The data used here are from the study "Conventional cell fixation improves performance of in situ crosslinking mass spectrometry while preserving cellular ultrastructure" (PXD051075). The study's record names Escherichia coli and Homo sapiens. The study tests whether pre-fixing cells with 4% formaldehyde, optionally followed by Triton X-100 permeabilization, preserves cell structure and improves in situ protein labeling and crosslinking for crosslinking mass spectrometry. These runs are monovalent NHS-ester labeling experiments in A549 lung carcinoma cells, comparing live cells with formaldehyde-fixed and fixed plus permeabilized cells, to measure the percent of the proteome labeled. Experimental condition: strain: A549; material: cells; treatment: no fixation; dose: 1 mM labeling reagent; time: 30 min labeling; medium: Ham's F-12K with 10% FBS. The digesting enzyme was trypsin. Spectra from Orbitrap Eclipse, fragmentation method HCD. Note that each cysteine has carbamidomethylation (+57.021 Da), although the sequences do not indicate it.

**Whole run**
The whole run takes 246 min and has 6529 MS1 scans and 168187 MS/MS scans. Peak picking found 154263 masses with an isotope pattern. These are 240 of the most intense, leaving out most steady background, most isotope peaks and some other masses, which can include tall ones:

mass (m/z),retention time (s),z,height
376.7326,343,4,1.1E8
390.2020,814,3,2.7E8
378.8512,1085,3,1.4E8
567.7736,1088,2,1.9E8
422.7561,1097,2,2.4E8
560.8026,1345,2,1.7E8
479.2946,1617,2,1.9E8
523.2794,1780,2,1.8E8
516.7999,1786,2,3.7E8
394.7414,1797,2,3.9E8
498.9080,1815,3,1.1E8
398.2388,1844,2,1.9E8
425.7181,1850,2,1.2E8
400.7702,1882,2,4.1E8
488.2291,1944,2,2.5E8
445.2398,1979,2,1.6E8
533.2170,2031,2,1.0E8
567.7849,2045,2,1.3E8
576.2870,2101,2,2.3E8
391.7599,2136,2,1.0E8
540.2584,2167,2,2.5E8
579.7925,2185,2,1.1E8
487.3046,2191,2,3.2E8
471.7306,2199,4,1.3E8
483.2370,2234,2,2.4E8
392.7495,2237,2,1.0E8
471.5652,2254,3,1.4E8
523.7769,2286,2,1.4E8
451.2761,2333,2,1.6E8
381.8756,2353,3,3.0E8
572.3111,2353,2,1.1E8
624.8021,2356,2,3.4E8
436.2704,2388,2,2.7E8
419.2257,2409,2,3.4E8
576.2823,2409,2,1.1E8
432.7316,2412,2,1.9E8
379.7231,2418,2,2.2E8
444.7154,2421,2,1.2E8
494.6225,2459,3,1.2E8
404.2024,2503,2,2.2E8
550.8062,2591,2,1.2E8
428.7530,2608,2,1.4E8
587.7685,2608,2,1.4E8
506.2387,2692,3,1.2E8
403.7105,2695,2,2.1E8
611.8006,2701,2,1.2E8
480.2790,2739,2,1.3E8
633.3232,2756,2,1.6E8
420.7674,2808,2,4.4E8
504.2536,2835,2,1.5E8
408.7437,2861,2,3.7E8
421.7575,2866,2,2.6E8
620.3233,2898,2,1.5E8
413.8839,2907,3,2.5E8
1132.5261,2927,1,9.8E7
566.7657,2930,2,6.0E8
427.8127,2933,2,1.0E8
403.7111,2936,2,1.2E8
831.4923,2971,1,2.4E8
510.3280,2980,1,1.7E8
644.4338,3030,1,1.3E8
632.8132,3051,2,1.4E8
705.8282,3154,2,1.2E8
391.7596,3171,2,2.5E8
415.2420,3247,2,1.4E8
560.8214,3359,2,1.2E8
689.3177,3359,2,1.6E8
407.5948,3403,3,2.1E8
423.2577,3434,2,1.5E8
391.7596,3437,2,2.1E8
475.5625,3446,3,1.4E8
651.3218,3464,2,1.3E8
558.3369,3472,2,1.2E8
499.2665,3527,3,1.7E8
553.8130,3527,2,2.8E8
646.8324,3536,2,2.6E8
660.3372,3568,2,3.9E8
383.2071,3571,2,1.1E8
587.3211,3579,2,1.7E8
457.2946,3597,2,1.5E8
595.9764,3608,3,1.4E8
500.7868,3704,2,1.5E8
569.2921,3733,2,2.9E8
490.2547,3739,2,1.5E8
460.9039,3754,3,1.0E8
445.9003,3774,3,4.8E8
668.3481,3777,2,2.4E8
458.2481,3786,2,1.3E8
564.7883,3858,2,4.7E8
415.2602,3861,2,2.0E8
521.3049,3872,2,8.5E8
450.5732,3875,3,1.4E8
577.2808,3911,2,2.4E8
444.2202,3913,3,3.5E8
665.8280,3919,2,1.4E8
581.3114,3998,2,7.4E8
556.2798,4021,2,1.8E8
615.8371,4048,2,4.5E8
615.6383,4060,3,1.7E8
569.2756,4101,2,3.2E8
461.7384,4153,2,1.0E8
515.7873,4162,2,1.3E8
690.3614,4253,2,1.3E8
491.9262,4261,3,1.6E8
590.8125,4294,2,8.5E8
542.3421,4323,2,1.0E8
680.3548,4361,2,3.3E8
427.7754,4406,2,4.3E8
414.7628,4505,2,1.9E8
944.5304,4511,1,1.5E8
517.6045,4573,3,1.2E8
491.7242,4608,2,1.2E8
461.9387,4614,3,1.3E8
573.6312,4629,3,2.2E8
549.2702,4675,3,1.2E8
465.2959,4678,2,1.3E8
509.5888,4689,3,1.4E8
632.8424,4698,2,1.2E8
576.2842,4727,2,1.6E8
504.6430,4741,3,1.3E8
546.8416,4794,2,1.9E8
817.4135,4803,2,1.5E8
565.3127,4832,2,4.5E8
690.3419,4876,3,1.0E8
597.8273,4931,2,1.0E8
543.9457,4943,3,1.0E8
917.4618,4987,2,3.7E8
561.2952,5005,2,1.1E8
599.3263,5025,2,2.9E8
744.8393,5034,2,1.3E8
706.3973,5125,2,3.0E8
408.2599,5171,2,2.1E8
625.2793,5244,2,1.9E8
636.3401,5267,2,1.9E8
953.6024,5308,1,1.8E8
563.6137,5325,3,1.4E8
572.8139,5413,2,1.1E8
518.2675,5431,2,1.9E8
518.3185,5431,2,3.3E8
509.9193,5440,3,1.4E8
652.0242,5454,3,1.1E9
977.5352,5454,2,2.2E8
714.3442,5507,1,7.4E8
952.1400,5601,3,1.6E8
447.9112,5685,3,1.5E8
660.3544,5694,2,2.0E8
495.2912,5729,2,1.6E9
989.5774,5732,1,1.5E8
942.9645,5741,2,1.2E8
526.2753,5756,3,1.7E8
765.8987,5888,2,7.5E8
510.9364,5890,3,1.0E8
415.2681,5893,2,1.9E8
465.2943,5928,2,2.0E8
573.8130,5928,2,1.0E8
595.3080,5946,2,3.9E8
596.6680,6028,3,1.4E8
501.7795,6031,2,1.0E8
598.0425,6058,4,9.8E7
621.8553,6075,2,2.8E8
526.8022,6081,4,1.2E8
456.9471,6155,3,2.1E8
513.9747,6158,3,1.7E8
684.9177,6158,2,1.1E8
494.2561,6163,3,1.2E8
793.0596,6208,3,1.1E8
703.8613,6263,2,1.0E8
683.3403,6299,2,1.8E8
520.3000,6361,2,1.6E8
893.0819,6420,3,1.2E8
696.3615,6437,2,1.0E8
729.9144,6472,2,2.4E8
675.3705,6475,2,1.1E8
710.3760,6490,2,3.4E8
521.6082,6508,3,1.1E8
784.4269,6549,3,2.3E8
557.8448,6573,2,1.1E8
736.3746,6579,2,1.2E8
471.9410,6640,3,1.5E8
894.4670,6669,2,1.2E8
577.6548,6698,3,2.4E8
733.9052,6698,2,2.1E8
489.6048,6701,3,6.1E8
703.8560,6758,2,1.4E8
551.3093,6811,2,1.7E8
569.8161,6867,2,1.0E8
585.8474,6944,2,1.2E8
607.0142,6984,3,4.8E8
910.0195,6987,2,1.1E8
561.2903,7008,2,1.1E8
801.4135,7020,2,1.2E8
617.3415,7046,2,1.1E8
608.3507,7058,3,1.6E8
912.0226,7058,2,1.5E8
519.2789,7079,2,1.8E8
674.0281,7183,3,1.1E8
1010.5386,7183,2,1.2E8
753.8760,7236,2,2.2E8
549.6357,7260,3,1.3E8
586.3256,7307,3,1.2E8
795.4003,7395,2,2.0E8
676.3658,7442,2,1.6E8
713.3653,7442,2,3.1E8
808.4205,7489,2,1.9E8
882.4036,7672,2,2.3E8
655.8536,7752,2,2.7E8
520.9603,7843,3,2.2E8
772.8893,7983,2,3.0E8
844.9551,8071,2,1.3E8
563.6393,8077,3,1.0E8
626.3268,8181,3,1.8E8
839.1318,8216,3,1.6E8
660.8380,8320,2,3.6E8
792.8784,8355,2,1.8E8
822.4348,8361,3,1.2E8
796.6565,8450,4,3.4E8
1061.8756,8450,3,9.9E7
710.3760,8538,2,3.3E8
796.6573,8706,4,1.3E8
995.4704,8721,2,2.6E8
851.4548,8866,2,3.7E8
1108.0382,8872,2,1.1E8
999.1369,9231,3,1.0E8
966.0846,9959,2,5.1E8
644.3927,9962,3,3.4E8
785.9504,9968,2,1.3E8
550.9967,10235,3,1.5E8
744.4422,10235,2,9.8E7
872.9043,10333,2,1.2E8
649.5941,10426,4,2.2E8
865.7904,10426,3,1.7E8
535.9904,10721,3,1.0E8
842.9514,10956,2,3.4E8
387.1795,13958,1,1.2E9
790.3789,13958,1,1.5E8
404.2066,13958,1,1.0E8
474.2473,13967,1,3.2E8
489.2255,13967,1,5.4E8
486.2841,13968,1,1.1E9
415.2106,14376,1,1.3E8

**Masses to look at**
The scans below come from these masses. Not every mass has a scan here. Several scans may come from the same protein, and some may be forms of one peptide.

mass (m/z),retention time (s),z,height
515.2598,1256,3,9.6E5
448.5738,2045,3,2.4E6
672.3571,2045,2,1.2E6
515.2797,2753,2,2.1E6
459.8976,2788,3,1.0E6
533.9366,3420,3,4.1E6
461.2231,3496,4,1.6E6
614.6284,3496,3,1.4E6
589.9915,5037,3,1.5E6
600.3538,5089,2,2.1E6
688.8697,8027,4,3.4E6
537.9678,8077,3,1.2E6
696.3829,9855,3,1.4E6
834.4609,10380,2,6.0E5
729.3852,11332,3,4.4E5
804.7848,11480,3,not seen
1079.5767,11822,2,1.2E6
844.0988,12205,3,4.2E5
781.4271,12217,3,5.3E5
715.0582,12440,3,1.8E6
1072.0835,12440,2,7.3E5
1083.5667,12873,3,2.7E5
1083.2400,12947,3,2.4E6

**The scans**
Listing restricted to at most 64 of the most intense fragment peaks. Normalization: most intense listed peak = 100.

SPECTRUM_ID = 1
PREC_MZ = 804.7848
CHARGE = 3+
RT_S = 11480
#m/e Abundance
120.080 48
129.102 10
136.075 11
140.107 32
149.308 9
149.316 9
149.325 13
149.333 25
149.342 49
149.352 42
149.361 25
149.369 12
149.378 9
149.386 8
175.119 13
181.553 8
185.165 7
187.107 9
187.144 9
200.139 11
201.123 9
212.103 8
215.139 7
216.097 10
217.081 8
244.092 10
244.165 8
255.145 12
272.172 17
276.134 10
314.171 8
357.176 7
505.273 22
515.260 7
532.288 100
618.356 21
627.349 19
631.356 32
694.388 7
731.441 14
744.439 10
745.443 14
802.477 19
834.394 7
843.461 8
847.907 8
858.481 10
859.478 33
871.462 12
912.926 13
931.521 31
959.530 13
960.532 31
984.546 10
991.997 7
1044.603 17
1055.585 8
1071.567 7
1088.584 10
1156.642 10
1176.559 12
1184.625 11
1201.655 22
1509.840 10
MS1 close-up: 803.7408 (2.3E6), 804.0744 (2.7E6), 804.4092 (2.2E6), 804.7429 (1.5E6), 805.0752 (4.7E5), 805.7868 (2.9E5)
Putative peptide: LRSGGTEGLLAEK[+56.0262]LEALITQTR, probability 0.90
Fragment ions:
175.119 y(1)
505.273 y(4)
618.356 y(5)
731.441 y(6)
802.477 y(7)
871.462 b(9)
931.521 y(8)
984.546 b(10)
1044.603 y(9)
1055.585 b(11)
1184.625 b(12)

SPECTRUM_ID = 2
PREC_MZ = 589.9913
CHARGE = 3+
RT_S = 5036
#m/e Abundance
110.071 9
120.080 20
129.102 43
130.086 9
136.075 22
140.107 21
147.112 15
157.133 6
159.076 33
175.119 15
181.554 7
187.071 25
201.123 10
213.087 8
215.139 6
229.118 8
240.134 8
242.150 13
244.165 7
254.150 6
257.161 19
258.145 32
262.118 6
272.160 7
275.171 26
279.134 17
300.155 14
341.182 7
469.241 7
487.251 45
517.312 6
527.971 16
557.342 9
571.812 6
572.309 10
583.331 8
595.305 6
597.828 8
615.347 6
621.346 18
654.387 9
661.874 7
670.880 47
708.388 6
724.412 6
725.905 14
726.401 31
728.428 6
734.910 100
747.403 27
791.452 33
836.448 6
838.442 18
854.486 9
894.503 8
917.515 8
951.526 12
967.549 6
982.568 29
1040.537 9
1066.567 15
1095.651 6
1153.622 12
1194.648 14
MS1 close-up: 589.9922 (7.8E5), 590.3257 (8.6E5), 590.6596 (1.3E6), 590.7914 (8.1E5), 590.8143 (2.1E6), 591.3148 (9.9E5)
Putative peptide: DAIQVVREELKPDQK, probability 0.99
Fragment ions:
129.102 y(1)-H2O
130.086 y(1)-NH3
147.112 y(1)
159.076 a(2)
187.071 b(2)
213.087 internal PD
242.150 internal IQ
257.161 y(2)-H2O
258.145 y(2)-NH3
272.160 a(3)
275.171 y(2)
300.155 b(3)
341.182 internal KPD
469.241 y(4)-H2O
487.251 y(4)
527.971 y(13)³⁺
571.812 y(9)²⁺
615.347 y(5)
621.346 y(10)²⁺
661.874 y(11)-H2O²⁺
670.880 y(11)²⁺
725.905 y(12)-H2O²⁺
726.401 y(12)-NH3²⁺
728.428 y(6)
734.910 y(12)²⁺
747.403 b(13)²⁺
791.452 y(13)²⁺
1040.537 b(9)
1153.622 b(10)

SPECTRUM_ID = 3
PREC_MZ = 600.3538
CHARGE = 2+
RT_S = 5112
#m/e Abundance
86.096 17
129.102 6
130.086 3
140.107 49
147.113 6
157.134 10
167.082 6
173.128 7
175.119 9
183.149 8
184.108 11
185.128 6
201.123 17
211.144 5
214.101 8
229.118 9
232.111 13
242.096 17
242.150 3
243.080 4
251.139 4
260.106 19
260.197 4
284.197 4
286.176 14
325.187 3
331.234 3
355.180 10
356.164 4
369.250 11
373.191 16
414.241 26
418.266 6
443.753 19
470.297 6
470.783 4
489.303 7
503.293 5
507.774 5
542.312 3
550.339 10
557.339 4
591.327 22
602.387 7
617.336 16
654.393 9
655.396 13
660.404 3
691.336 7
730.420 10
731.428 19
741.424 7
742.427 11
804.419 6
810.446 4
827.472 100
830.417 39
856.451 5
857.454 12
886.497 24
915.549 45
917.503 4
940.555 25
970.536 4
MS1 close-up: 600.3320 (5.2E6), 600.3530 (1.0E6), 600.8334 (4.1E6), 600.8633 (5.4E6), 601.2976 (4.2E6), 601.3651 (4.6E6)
Putative peptide: SLLPEK[+56.0262]TVTR, probability 0.25
Fragment ions:
86.096 L/I immonium
173.128 a(2)
175.119 y(1)
201.123 b(2)
443.753 y(7)²⁺
660.404 y(5)
886.497 y(7)

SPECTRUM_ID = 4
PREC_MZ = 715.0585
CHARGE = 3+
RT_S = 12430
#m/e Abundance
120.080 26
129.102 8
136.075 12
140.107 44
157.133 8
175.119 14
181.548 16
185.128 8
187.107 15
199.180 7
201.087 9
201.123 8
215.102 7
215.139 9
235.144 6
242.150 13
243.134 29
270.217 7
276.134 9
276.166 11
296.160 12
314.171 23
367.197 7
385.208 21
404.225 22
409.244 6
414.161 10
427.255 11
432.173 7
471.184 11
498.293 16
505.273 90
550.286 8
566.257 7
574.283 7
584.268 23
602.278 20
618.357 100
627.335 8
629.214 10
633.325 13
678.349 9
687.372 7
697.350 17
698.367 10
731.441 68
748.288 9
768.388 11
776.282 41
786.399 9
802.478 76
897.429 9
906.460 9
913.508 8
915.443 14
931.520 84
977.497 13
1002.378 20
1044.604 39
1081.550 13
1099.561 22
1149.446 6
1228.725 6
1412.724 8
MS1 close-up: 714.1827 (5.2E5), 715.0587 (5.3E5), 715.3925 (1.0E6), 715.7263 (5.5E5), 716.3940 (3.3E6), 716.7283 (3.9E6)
Against scan 1, the neutral mass is about 269.18 Da lighter. Recurring here: scan 1's y(1), y(4), y(5), y(6), y(7), y(8) and y(9). Moved by the same mass: that scan's b(9) to 602.278 (b(7) here), b(11) to 786.399 (b(9) here), b(12) to 915.443 (b(10) here).
Putative peptide: SGGTEGLLAEK[+56.0262]LEALITQTR, probability 0.90
Fragment ions:
157.133 internal LA-CO
175.119 y(1)
185.128 internal LA
201.087 internal AE
215.139 internal IT
243.134 internal LE
276.166 y(2)
296.160 internal EK[+56.0262]-H2O
314.171 internal EK[+56.0262]
367.197 internal AEK[+56.0262]-H2O
385.208 internal AEK[+56.0262]
404.225 y(3)
409.244 internal EK[+56.0262]L-H2O
414.161 b(5)-H2O
427.255 internal EK[+56.0262]L
432.173 b(5)
471.184 b(6)-H2O
498.293 internal LAEK[+56.0262]
505.273 y(4)
550.286 b(11)²⁺
574.283 a(7)
584.268 b(7)-H2O
602.278 b(7)
618.357 y(5)
697.350 b(8)-H2O
731.441 y(6)
768.388 b(9)-H2O
786.399 b(9)
802.478 y(7)
897.429 b(10)-H2O
913.508 y(8)-H2O
915.443 b(10)
931.520 y(8)
1044.604 y(9)
1081.550 b(11)-H2O
1099.561 b(11)
1228.725 y(10)
1412.724 b(14)

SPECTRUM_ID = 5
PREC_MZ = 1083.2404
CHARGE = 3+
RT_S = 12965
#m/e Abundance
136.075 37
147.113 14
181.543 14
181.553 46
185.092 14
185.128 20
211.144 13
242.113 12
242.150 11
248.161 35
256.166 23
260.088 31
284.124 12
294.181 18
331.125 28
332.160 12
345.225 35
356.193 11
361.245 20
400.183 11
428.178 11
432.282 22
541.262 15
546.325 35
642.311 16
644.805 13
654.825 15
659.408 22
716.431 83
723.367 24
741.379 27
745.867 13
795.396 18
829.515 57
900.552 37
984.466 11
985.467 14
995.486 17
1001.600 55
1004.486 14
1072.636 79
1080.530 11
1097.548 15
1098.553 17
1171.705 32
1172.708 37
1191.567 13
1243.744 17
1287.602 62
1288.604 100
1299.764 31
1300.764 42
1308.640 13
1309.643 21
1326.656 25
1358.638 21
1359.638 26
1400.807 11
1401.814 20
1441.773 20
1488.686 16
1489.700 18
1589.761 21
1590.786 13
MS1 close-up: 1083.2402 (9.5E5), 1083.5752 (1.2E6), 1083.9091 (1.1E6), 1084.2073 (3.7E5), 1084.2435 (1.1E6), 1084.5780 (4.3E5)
Putative peptide: SGDAPLTVNELGTAYVSATTGAVATALGLNALTK, probability 0.99
Fragment ions:
136.075 Y immonium
147.113 y(1)
211.144 internal PL
242.150 internal AVA
248.161 y(2)
260.088 b(3)
284.124 internal DAP
331.125 b(4)
356.193 internal GLNA
361.245 y(3)
400.183 a(5)
428.178 b(5)
432.282 y(4)
541.262 b(6)
546.325 y(5)
642.311 b(7)
659.408 y(6)
716.431 y(7)
723.367 b(8)-H2O
741.379 b(8)
829.515 y(8)
900.552 y(9)
984.466 b(10)
1001.600 y(10)
1072.636 y(11)
1080.530 b(11)-NH3
1097.548 b(11)
1098.553 b(11)+i
1171.705 y(12)
1172.708 y(12)+i
1299.764 y(14)
1300.764 y(14)+i
1308.640 b(14)-H2O
1326.656 b(14)
1400.807 y(15)
Probable second peptide in the scan: ALALGASTVMMGSLLAATTEAPGEYFFSDGIR [z=3] - b(2) 185.128, b(3) 256.166, y(3) 345.225, y(8) 1004.486, y(11) 1287.602, y(12) 1358.638

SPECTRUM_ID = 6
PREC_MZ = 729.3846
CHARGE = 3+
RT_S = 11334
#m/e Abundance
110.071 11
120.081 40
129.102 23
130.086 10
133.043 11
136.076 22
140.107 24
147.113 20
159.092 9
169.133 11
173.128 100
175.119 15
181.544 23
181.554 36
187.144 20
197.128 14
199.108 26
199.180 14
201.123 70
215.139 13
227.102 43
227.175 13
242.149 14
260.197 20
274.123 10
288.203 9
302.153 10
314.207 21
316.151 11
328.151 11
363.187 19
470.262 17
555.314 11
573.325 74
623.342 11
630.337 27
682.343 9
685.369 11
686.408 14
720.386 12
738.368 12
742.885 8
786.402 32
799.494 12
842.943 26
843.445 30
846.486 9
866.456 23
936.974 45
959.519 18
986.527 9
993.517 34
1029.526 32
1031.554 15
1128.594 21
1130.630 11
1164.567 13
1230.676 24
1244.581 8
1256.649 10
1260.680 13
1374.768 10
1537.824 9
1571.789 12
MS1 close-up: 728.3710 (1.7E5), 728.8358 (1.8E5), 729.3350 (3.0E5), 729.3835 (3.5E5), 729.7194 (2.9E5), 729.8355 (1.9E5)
Putative peptide: SLLGMLSDLQVYKDSFELK, probability 0.99
Fragment ions:
120.081 F immonium
129.102 y(1)-H2O
130.086 y(1)-NH3
136.076 Y immonium
147.113 y(1)
173.128 a(2)
199.180 internal LL-CO
201.123 b(2)
227.175 internal LL
242.149 internal LQ
260.197 y(2)
302.153 internal LGM
314.207 b(3)
316.151 internal LSD
623.342 y(5)
685.369 y(11)²⁺
738.368 y(6)
742.885 y(12)²⁺
786.402 y(13)²⁺
842.943 y(14)²⁺
843.445 y(14)²⁺+i
866.456 y(7)
936.974 y(16)²⁺
993.517 y(17)²⁺
1029.526 y(8)
1128.594 y(9)
1256.649 y(10)
1571.789 y(13)

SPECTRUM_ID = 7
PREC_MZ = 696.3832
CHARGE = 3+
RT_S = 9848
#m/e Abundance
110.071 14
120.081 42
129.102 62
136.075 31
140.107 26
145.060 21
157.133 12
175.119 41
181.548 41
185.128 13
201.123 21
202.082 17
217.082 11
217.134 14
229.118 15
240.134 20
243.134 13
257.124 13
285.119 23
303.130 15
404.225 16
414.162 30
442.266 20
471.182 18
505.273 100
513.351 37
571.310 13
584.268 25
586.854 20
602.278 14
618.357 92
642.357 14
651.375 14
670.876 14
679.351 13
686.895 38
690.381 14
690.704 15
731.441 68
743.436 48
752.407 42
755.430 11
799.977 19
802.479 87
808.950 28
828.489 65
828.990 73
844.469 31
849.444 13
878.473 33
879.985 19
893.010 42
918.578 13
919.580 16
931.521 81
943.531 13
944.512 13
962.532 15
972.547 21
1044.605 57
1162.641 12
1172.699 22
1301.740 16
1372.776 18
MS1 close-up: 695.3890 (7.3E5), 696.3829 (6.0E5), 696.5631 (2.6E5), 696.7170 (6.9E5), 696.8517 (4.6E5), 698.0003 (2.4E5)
Against scan 4, the neutral mass is about 56.03 Da lighter. Shared peaks include scan 4's y(1), y(3), y(4), y(5), y(6), y(7), y(8) and y(9). Moved by the same mass: scan 4's y(10) to 1172.699.
Putative peptide: SGGTEGLLAEKLEALITQTR, probability 0.99
Fragment ions:
145.060 b(2)
157.133 internal LA-CO
175.119 y(1)
185.128 internal LA
202.082 b(3)
243.134 internal LE
285.119 b(4)-H2O
303.130 b(4)
404.225 y(3)
414.162 b(5)-H2O
442.266 internal LAEK
471.182 b(6)-H2O
505.273 y(4)
584.268 b(7)-H2O
586.854 y(10)²⁺
602.278 b(7)
618.357 y(5)
651.375 y(11)²⁺
686.895 y(12)²⁺
690.381 precursor-H2O³⁺
690.704 precursor-NH3³⁺
731.441 y(6)
743.436 y(13)²⁺
799.977 y(14)²⁺
802.479 y(7)
828.489 y(15)²⁺
828.990 y(15)²⁺+i
893.010 y(16)²⁺
931.521 y(8)
943.531 y(17)²⁺
1044.605 y(9)
1172.699 y(10)
1301.740 y(11)
1372.776 y(12)

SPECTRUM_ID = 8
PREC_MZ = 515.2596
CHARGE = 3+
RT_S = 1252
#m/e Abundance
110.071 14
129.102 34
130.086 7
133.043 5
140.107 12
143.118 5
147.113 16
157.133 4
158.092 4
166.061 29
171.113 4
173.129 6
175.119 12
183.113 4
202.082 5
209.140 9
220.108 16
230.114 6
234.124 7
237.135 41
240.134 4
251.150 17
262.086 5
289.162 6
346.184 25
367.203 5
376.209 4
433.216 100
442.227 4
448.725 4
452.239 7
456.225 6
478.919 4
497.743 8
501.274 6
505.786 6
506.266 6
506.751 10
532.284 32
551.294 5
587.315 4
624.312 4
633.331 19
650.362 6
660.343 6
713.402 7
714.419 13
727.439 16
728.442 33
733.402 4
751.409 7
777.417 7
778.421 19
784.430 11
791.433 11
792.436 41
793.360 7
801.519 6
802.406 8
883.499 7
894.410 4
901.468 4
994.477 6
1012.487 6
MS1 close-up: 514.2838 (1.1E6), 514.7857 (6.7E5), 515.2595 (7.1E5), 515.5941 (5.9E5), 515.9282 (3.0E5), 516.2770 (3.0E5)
Putative peptide: LGKHDVTCTVSGGGR, probability 0.99
Fragment ions:
110.071 H immonium
133.043 C(cam) immonium
143.118 a(2)
158.092 y(1)-NH3
171.113 b(2)
175.119 y(1)
202.082 internal SGG
289.162 y(3)
346.184 y(4)
367.203 b(7)-H2O²⁺
376.209 b(7)²⁺
433.216 y(5)
456.225 b(8)²⁺
497.743 b(9)-H2O²⁺
506.751 b(9)²⁺
532.284 y(6)
551.294 b(5)
633.331 y(7)
650.362 b(6)
733.402 b(7)-H2O
751.409 b(7)
793.360 y(8)
894.410 y(9)
994.477 b(9)-H2O
1012.487 b(9)

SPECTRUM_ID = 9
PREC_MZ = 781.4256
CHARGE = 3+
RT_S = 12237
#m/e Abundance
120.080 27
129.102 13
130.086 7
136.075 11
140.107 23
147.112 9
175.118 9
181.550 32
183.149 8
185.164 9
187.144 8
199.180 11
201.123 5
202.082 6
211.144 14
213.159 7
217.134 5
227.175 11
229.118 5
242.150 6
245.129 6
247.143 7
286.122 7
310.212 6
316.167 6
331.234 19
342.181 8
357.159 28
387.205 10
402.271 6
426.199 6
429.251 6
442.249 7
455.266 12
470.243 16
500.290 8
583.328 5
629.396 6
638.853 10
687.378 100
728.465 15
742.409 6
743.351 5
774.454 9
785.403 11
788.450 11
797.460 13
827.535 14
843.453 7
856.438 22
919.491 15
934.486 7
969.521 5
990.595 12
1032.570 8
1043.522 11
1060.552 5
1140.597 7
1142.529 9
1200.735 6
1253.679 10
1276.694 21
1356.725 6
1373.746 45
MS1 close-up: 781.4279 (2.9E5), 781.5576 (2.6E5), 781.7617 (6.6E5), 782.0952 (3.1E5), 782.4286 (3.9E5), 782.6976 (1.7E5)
Putative peptide: ILMAAPGMAIPPFIMNTLEK[+56.0262]K, probability 0.90
Fragment ions:
120.080 F immonium
129.102 y(1)-H2O
130.086 y(1)-NH3
147.112 y(1)
183.149 internal IP-CO
199.180 a(2)
211.144 internal IP
217.134 internal PF-CO
227.175 b(2)
245.129 internal PF
286.122 internal PGM
316.167 internal LMA
331.234 y(2)
342.181 internal PPF
357.159 internal APGM
387.205 internal LMAA
429.251 b(4)
455.266 internal IPPF
470.243 internal PGMAI
500.290 b(5)
638.853 y(10)²⁺
687.378 y(11)²⁺
785.403 b(8)
788.450 y(6)
856.438 b(9)
919.491 y(7)
969.521 b(10)
1032.570 y(8)
1276.694 y(10)
1356.725 y(11)-NH3
1373.746 y(11)

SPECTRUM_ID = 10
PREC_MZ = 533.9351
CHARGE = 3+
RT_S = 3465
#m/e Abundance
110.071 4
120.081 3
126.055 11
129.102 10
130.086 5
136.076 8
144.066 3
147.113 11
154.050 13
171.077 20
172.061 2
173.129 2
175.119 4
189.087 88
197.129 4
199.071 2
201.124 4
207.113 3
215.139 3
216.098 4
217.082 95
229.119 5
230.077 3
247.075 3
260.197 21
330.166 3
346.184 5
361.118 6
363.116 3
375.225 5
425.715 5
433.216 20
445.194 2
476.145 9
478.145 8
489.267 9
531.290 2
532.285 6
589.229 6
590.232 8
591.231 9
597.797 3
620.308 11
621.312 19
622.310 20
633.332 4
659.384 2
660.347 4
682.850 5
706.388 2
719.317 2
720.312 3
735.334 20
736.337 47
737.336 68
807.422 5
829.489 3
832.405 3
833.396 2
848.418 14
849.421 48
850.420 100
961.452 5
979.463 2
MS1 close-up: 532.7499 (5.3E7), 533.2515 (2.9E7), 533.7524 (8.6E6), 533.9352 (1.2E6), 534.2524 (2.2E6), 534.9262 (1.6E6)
Putative peptide: LGK[+56.0262]HDVTCTVSGGGR, probability 0.30
Fragment ions:
110.071 H immonium
175.119 y(1)
346.184 y(4)
433.216 y(5)
532.285 y(6)
633.332 y(7)
706.388 b(6)

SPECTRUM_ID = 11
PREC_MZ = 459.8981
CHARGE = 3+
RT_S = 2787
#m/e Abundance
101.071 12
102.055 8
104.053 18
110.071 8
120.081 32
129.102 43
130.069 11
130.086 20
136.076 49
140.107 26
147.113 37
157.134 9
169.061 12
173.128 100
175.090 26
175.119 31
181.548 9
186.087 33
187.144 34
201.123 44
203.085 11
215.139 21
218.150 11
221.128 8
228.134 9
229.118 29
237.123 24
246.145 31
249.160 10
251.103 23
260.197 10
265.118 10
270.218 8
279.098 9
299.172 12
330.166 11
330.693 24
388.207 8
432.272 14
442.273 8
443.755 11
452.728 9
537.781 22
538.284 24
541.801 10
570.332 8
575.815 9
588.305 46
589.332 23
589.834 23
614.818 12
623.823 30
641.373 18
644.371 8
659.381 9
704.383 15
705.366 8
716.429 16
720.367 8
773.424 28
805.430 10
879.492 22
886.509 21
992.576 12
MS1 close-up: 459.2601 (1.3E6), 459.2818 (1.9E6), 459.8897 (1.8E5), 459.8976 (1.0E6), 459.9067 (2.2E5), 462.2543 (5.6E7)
Putative peptide: MATGIEDSELRR, probability 0.99
Fragment ions:
102.055 E immonium
104.053 M immonium
175.090 a(2)
175.119 y(1)
203.085 b(2)
330.693 y(5)²⁺
388.207 y(6)²⁺
452.728 y(7)²⁺
537.781 y(9)²⁺
538.284 y(9)²⁺+i
588.305 y(10)²⁺
614.818 y(11)-H2O²⁺
623.823 y(11)²⁺

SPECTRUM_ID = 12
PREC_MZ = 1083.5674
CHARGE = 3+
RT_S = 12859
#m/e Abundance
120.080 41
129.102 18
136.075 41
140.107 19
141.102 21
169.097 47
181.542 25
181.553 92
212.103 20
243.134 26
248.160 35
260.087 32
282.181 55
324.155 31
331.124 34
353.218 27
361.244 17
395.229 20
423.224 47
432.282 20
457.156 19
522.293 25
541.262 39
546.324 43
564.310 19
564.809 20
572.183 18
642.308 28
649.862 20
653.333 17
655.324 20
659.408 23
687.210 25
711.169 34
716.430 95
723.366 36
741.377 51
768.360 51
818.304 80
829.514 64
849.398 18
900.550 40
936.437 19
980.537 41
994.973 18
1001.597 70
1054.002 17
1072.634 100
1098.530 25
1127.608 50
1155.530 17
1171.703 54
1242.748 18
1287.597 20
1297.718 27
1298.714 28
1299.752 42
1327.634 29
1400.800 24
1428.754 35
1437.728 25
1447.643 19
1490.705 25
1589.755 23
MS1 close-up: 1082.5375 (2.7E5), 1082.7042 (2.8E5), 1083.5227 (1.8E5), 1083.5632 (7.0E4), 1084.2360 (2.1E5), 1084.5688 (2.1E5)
Compared with scan 5, the neutral mass is about 0.98 Da heavier. The peaks in common include scan 5's y(7), y(8), y(9), y(10), y(11), y(12), y(14) and y(15). Shifted by that mass: scan 5's b(11) to 1098.530, b(14) to 1327.634.
Putative peptide: SGDAPLTVN[+0.9840]ELGTAYVSATTGAVATALGLNALTK, probability 0.90
Fragment ions:
129.102 y(1)-H2O
136.075 Y immonium
141.102 internal AP-CO
169.097 internal AP
243.134 internal EL
248.160 y(2)
260.087 b(3)
282.181 internal APL
331.124 b(4)
361.244 y(3)
432.282 y(4)
541.262 b(6)
546.324 y(5)
642.308 b(7)
659.408 y(6)
716.430 y(7)
723.366 b(8)-H2O
741.377 b(8)
829.514 y(8)
900.550 y(9)
1001.597 y(10)
1072.634 y(11)
1098.530 b(11)
1171.703 y(12)
1242.748 y(13)
1299.752 y(14)
1327.634 b(14)
1400.800 y(15)
1490.705 b(15)
1589.755 b(16)

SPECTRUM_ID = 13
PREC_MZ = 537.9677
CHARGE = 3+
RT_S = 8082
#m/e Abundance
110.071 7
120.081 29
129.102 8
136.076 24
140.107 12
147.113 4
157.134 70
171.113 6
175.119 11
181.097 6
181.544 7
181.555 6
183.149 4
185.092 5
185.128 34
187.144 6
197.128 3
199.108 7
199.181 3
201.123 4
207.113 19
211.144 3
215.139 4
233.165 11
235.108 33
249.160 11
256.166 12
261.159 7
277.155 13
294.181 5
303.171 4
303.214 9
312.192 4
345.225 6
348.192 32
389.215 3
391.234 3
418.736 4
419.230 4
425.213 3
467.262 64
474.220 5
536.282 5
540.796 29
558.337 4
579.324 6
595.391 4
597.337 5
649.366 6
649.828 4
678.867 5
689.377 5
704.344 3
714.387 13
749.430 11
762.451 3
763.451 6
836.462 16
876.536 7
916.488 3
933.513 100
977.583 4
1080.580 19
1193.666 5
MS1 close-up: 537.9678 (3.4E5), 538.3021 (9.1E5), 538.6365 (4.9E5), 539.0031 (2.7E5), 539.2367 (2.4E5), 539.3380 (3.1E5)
Putative peptide: AIAYLFPSGLFEKR, probability 0.99
Fragment ions:
120.081 F immonium
136.076 Y immonium
157.134 a(2)
171.113 internal GL
175.119 y(1)
185.092 internal PS
185.128 b(2)
207.113 internal AY-CO
233.165 internal LF-CO
235.108 internal AY
249.160 internal YL-CO
256.166 b(3)
261.159 internal LF
277.155 internal YL
303.214 y(2)
348.192 internal IAY
391.234 a(4)
418.736 y(7)²⁺
419.230 b(4)
467.262 y(8)²⁺
540.796 y(9)²⁺
579.324 y(4)
597.337 y(10)²⁺
678.867 y(11)²⁺
714.387 y(12)²⁺
749.430 y(6)
836.462 y(7)
916.488 y(8)-NH3
933.513 y(8)
1080.580 y(9)
1193.666 y(10)

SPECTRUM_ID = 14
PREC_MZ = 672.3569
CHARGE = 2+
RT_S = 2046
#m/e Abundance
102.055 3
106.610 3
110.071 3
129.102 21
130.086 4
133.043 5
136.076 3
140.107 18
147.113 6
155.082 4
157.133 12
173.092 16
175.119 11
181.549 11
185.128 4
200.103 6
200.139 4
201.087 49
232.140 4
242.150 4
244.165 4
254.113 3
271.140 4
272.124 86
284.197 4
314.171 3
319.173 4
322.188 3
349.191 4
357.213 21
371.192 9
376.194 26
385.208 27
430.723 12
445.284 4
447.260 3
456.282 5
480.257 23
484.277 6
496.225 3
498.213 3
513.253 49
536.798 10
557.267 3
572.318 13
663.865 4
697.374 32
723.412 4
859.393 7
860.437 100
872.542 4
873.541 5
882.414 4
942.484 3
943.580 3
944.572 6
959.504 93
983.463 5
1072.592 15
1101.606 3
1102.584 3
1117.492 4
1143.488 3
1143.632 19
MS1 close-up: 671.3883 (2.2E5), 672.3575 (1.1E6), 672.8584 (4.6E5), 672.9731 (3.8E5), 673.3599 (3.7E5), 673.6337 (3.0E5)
Putative peptide: AEAIVYK[+56.0262]HGSGR, probability 0.90
Fragment ions:
102.055 E immonium
110.071 H immonium
136.076 Y immonium
157.133 internal AI-CO
173.092 a(2)
175.119 y(1)
185.128 internal AI
201.087 b(2)
232.140 y(2)
254.113 b(3)-H2O
272.124 b(3)
284.197 internal AIV
314.171 internal EAI
319.173 y(3)
322.188 internal K[+56.0262]H
349.191 y(6)²⁺
357.213 a(4)
376.194 y(4)
385.208 b(4)
430.723 y(7)²⁺
447.260 internal VYK[+56.0262]
456.282 a(5)
480.257 y(8)²⁺
484.277 b(5)
496.225 y(5)-NH3
513.253 y(5)
536.798 y(9)²⁺
572.318 y(10)²⁺
697.374 y(6)
860.437 y(7)
942.484 y(8)-NH3
959.504 y(8)
1072.592 y(9)
1143.632 y(10)

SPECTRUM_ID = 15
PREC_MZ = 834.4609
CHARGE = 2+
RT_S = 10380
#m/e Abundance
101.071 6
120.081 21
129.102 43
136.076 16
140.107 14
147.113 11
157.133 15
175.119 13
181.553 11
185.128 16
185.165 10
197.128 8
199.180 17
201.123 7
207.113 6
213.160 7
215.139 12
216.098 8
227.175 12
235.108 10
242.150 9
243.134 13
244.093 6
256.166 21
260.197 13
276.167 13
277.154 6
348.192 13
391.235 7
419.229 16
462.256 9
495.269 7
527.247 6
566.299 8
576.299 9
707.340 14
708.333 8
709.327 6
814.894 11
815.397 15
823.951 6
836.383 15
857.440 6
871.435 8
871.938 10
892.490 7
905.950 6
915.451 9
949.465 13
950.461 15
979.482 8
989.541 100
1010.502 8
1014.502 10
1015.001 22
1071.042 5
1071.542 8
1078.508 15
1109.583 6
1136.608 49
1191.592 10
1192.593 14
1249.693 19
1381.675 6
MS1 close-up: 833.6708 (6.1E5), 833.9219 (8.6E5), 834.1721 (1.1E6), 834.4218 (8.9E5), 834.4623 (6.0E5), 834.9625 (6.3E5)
Compared with scan 13, the neutral mass is about 56.03 Da heavier. The peaks in common include that scan's b(2), b(3), b(4) and y(1). Shifted by that mass, divided by the ion's charge: that scan's y(7) to 892.490, y(8) to 989.541, y(8)²⁺ to 495.269, y(9) to 1136.608, y(10) to 1249.693.
Putative peptide: AIAYLFPSGLFEK[+56.0262]R, probability 0.85
Fragment ions:
120.081 F immonium
136.076 Y immonium
157.133 a(2)
175.119 y(1)
185.128 b(2)
256.166 b(3)
348.192 internal IAY
391.235 a(4)
419.229 b(4)
495.269 y(8)²⁺
892.490 y(7)
989.541 y(8)
1136.608 y(9)
1249.693 y(10)

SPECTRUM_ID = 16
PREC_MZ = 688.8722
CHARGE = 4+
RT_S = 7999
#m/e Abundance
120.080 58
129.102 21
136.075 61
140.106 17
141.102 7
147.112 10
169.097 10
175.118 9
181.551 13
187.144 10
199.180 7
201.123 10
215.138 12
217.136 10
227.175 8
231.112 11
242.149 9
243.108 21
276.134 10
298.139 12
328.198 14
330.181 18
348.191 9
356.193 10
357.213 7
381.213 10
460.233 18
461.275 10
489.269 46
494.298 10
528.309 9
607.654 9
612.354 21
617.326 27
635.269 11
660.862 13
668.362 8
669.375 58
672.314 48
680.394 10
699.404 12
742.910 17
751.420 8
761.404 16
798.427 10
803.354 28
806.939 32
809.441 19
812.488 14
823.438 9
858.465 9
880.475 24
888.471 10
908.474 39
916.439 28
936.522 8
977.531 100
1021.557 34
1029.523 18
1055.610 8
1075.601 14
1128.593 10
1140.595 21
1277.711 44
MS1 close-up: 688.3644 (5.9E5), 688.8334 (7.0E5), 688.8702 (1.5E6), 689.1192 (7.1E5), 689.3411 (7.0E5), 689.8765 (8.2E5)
Putative peptide: no reliable match

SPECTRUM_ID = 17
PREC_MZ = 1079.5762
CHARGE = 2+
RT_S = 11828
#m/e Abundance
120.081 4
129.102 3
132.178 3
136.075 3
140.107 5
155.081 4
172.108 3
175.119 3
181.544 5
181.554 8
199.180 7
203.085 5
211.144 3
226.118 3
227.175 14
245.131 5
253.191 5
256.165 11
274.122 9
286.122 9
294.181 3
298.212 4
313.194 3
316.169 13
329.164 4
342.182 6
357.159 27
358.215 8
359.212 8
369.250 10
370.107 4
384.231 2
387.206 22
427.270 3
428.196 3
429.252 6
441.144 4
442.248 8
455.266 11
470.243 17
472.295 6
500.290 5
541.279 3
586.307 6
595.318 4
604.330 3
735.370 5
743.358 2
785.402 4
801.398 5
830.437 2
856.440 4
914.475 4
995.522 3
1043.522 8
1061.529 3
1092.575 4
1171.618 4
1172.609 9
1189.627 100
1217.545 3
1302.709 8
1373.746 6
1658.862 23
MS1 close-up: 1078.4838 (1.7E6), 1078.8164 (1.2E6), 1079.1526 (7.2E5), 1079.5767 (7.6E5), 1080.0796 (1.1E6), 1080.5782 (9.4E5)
Against scan 9, this peptide measures about 184.12 Da lighter. Shared peaks include that scan's b(2), b(4), b(5), b(8) and b(9). Shifted by that mass, divided by the ion's charge: that scan's y(6) to 604.330 (y(5) here), y(7) to 735.370 (y(6) here), y(10) to 1092.575 (y(9) here), y(11) to 1189.627 (y(10) here), y(11)²⁺ to 595.318 (y(10)²⁺ here).
Putative peptide: ILMAAPGMAIPPFIMNTLEK, probability 0.99
Fragment ions:
120.081 F immonium
129.102 y(1)-H2O
155.081 internal PG
199.180 a(2)
203.085 internal MA
211.144 internal IP
226.118 internal APG
227.175 b(2)
245.131 internal LM
274.122 internal MAA
286.122 internal PGM
316.169 internal LMA
342.182 internal PPF
357.159 internal APGM
358.215 b(3)
387.206 internal LMAA
429.252 b(4)
455.266 internal IPPF
470.243 internal PGMAI
472.295 a(5)
500.290 b(5)
586.307 y(10)-H2O²⁺
595.318 y(10)²⁺
604.330 y(5)
735.370 y(6)
785.402 b(8)
830.437 y(7)-H2O
856.440 b(9)
995.522 y(8)
1092.575 y(9)
1171.618 y(10)-H2O
1172.609 y(10)-NH3
1189.627 y(10)
1302.709 y(11)
1373.746 y(12)
1658.862 y(15)

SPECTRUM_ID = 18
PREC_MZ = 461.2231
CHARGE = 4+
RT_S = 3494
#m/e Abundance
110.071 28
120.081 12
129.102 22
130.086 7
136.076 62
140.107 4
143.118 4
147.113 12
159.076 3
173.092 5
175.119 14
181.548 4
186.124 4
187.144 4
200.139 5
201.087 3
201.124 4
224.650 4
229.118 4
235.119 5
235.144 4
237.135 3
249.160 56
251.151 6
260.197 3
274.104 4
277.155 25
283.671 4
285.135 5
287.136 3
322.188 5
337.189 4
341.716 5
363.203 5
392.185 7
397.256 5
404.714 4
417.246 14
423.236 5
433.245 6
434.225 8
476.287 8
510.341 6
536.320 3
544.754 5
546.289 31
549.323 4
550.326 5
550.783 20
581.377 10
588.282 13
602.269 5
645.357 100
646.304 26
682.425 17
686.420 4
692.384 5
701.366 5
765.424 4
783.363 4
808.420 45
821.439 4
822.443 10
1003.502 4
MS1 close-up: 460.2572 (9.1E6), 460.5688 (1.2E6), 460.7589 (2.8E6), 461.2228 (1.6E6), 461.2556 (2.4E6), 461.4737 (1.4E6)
Putative peptide: AKYIYDSAFHPDTGEK, probability 0.99
Fragment ions:
110.071 H immonium
120.081 F immonium
129.102 y(1)-H2O
130.086 y(1)-NH3
136.076 Y immonium
147.113 y(1)
200.139 b(2)
274.104 internal DSA
363.203 b(3)
392.185 y(7)²⁺
434.225 y(4)
476.287 b(4)
544.754 y(10)²⁺
602.269 y(11)²⁺
646.304 y(6)
783.363 y(7)
Probable second peptide in the scan: CKELGITALHIK [z=3] - y(2) 260.197, y(3) 397.256, y(4) 510.341, y(5) 581.377, b(5) 588.282, y(6) 682.425, b(6) 701.366

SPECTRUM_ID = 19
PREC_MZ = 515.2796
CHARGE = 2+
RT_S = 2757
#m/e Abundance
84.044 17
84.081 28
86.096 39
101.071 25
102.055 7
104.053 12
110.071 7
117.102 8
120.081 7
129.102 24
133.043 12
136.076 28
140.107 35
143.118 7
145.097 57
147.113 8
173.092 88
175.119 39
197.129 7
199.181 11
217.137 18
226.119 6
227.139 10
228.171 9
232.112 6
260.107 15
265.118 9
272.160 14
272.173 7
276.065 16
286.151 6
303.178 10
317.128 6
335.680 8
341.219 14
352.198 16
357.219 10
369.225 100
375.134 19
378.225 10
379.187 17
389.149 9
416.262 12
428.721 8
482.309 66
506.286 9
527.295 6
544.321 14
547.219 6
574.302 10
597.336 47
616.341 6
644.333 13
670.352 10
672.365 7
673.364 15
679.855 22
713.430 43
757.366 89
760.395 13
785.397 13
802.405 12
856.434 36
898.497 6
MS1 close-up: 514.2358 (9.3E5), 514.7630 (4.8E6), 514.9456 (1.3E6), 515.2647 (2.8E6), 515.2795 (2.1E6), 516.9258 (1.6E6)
Putative peptide: MGQPQITVR, probability 0.90
Fragment ions:
84.044 Q-NH3 immonium
86.096 L/I immonium
101.071 Q immonium
104.053 M immonium
175.119 y(1)
317.128 b(3)
357.219 y(6)²⁺
713.430 y(6)
Probable second peptide in the scan: TAVCDIPPR [z=2] - b(2) 173.092, b(3) 272.160, y(2) 272.173, y(3) 369.225, y(4) 482.309, b(5) 547.219, y(5) 597.336, y(6) 757.366, y(7) 856.434

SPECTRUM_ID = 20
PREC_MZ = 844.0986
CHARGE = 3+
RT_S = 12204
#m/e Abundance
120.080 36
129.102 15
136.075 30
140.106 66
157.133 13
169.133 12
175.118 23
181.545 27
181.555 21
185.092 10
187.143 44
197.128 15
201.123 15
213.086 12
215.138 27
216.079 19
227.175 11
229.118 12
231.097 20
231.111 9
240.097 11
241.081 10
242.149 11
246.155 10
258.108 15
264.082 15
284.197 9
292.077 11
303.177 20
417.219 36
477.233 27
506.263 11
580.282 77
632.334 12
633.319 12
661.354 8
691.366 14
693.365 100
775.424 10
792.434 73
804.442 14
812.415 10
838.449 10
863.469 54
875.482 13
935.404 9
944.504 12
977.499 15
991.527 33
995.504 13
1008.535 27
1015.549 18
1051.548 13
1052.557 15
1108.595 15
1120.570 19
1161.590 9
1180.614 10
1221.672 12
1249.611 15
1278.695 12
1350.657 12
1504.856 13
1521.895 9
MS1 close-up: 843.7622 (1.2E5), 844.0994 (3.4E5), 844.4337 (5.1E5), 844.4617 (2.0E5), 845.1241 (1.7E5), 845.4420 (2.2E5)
Putative peptide: TIYEK[+56.0262]LASAFTEEQAVLYNQR, probability 0.90
Fragment ions:
120.080 F immonium
136.075 Y immonium
175.118 y(1)
187.143 a(2)
197.128 b(2)-H2O
213.086 internal TE-H2O
215.138 b(2)
231.097 internal TE
240.097 internal EQ-H2O
258.108 internal EQ
284.197 internal AVL
303.177 y(2)
417.219 y(3)
477.233 internal YEK[+56.0262]
580.282 y(4)
632.334 b(11)-H2O²⁺
691.366 b(5)
693.365 y(5)
792.434 y(6)
804.442 b(6)
863.469 y(7)
875.482 b(7)
944.504 b(8)-H2O
991.527 y(8)
1015.549 b(9)-H2O
1120.570 y(9)
1180.614 b(10)
1249.611 y(10)
1350.657 y(11)

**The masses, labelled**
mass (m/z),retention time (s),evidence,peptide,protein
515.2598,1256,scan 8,LGKHDVTCTVSGGGR,MRPS9
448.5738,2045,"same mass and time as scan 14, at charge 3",AEAIVYK[+56.0262]HGSGR,MRPS9
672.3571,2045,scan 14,AEAIVYK[+56.0262]HGSGR,MRPS9
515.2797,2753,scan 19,MGQPQITVR,MYO15B
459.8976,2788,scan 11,MATGIEDSELRR,CUL4A
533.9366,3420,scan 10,LGK[+56.0262]HDVTCTVSGGGR (only a guess),"MRPS9, if the peptide is right"
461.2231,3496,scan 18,AKYIYDSAFHPDTGEK,SFXN1
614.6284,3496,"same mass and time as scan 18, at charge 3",AKYIYDSAFHPDTGEK,SFXN1
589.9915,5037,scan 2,DAIQVVREELKPDQK,SRP68
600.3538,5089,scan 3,SLLPEK[+56.0262]TVTR (only a guess),"MRPS9, if the peptide is right"
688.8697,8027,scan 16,not assigned,-
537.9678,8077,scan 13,AIAYLFPSGLFEKR,MRPS9
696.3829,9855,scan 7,SGGTEGLLAEKLEALITQTR,SRP68
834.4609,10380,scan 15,AIAYLFPSGLFEK[+56.0262]R,MRPS9
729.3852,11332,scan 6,SLLGMLSDLQVYKDSFELK,CUL4A
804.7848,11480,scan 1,LRSGGTEGLLAEK[+56.0262]LEALITQTR,SRP68
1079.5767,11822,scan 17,ILMAAPGMAIPPFIMNTLEK,SFXN1
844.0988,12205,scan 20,TIYEK[+56.0262]LASAFTEEQAVLYNQR,SRP68
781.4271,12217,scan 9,ILMAAPGMAIPPFIMNTLEK[+56.0262]K,SFXN1
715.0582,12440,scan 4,SGGTEGLLAEK[+56.0262]LEALITQTR,SRP68
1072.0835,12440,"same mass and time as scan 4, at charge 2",SGGTEGLLAEK[+56.0262]LEALITQTR,SRP68
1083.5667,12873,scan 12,SGDAPLTVN[+0.9840]ELGTAYVSATTGAVATALGLNALTK,SFXN1
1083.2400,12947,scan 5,SGDAPLTVNELGTAYVSATTGAVATALGLNALTK,SFXN1

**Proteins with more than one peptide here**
- Scans 1, 2, 4, 7 and 20: 4 peptides of Signal recognition particle subunit SRP68 (SRP68, Q9UHB9). These scans cover residues 216-236, 265-286 and 346-360 of its 627 residues.
- Scans 5, 9, 12, 17 and 18: 4 peptides of Sideroflexin-1 (SFXN1, Q9H9B4). These scans cover residues 71-86, 137-170 and 234-254 of its 322 residues.
- Scans 6 and 11: 2 peptides of Cullin-4A (CUL4A, Q13619). These scans cover residues 216-234 and 615-626 of its 759 residues.
- Scans 8, 13, 14 and 15: 3 peptides of Small ribosomal subunit protein uS9m (MRPS9, P82933). These scans cover residues 107-120, 281-292 and 323-337 of its 396 residues. Scans 3 and 10 may belong here too.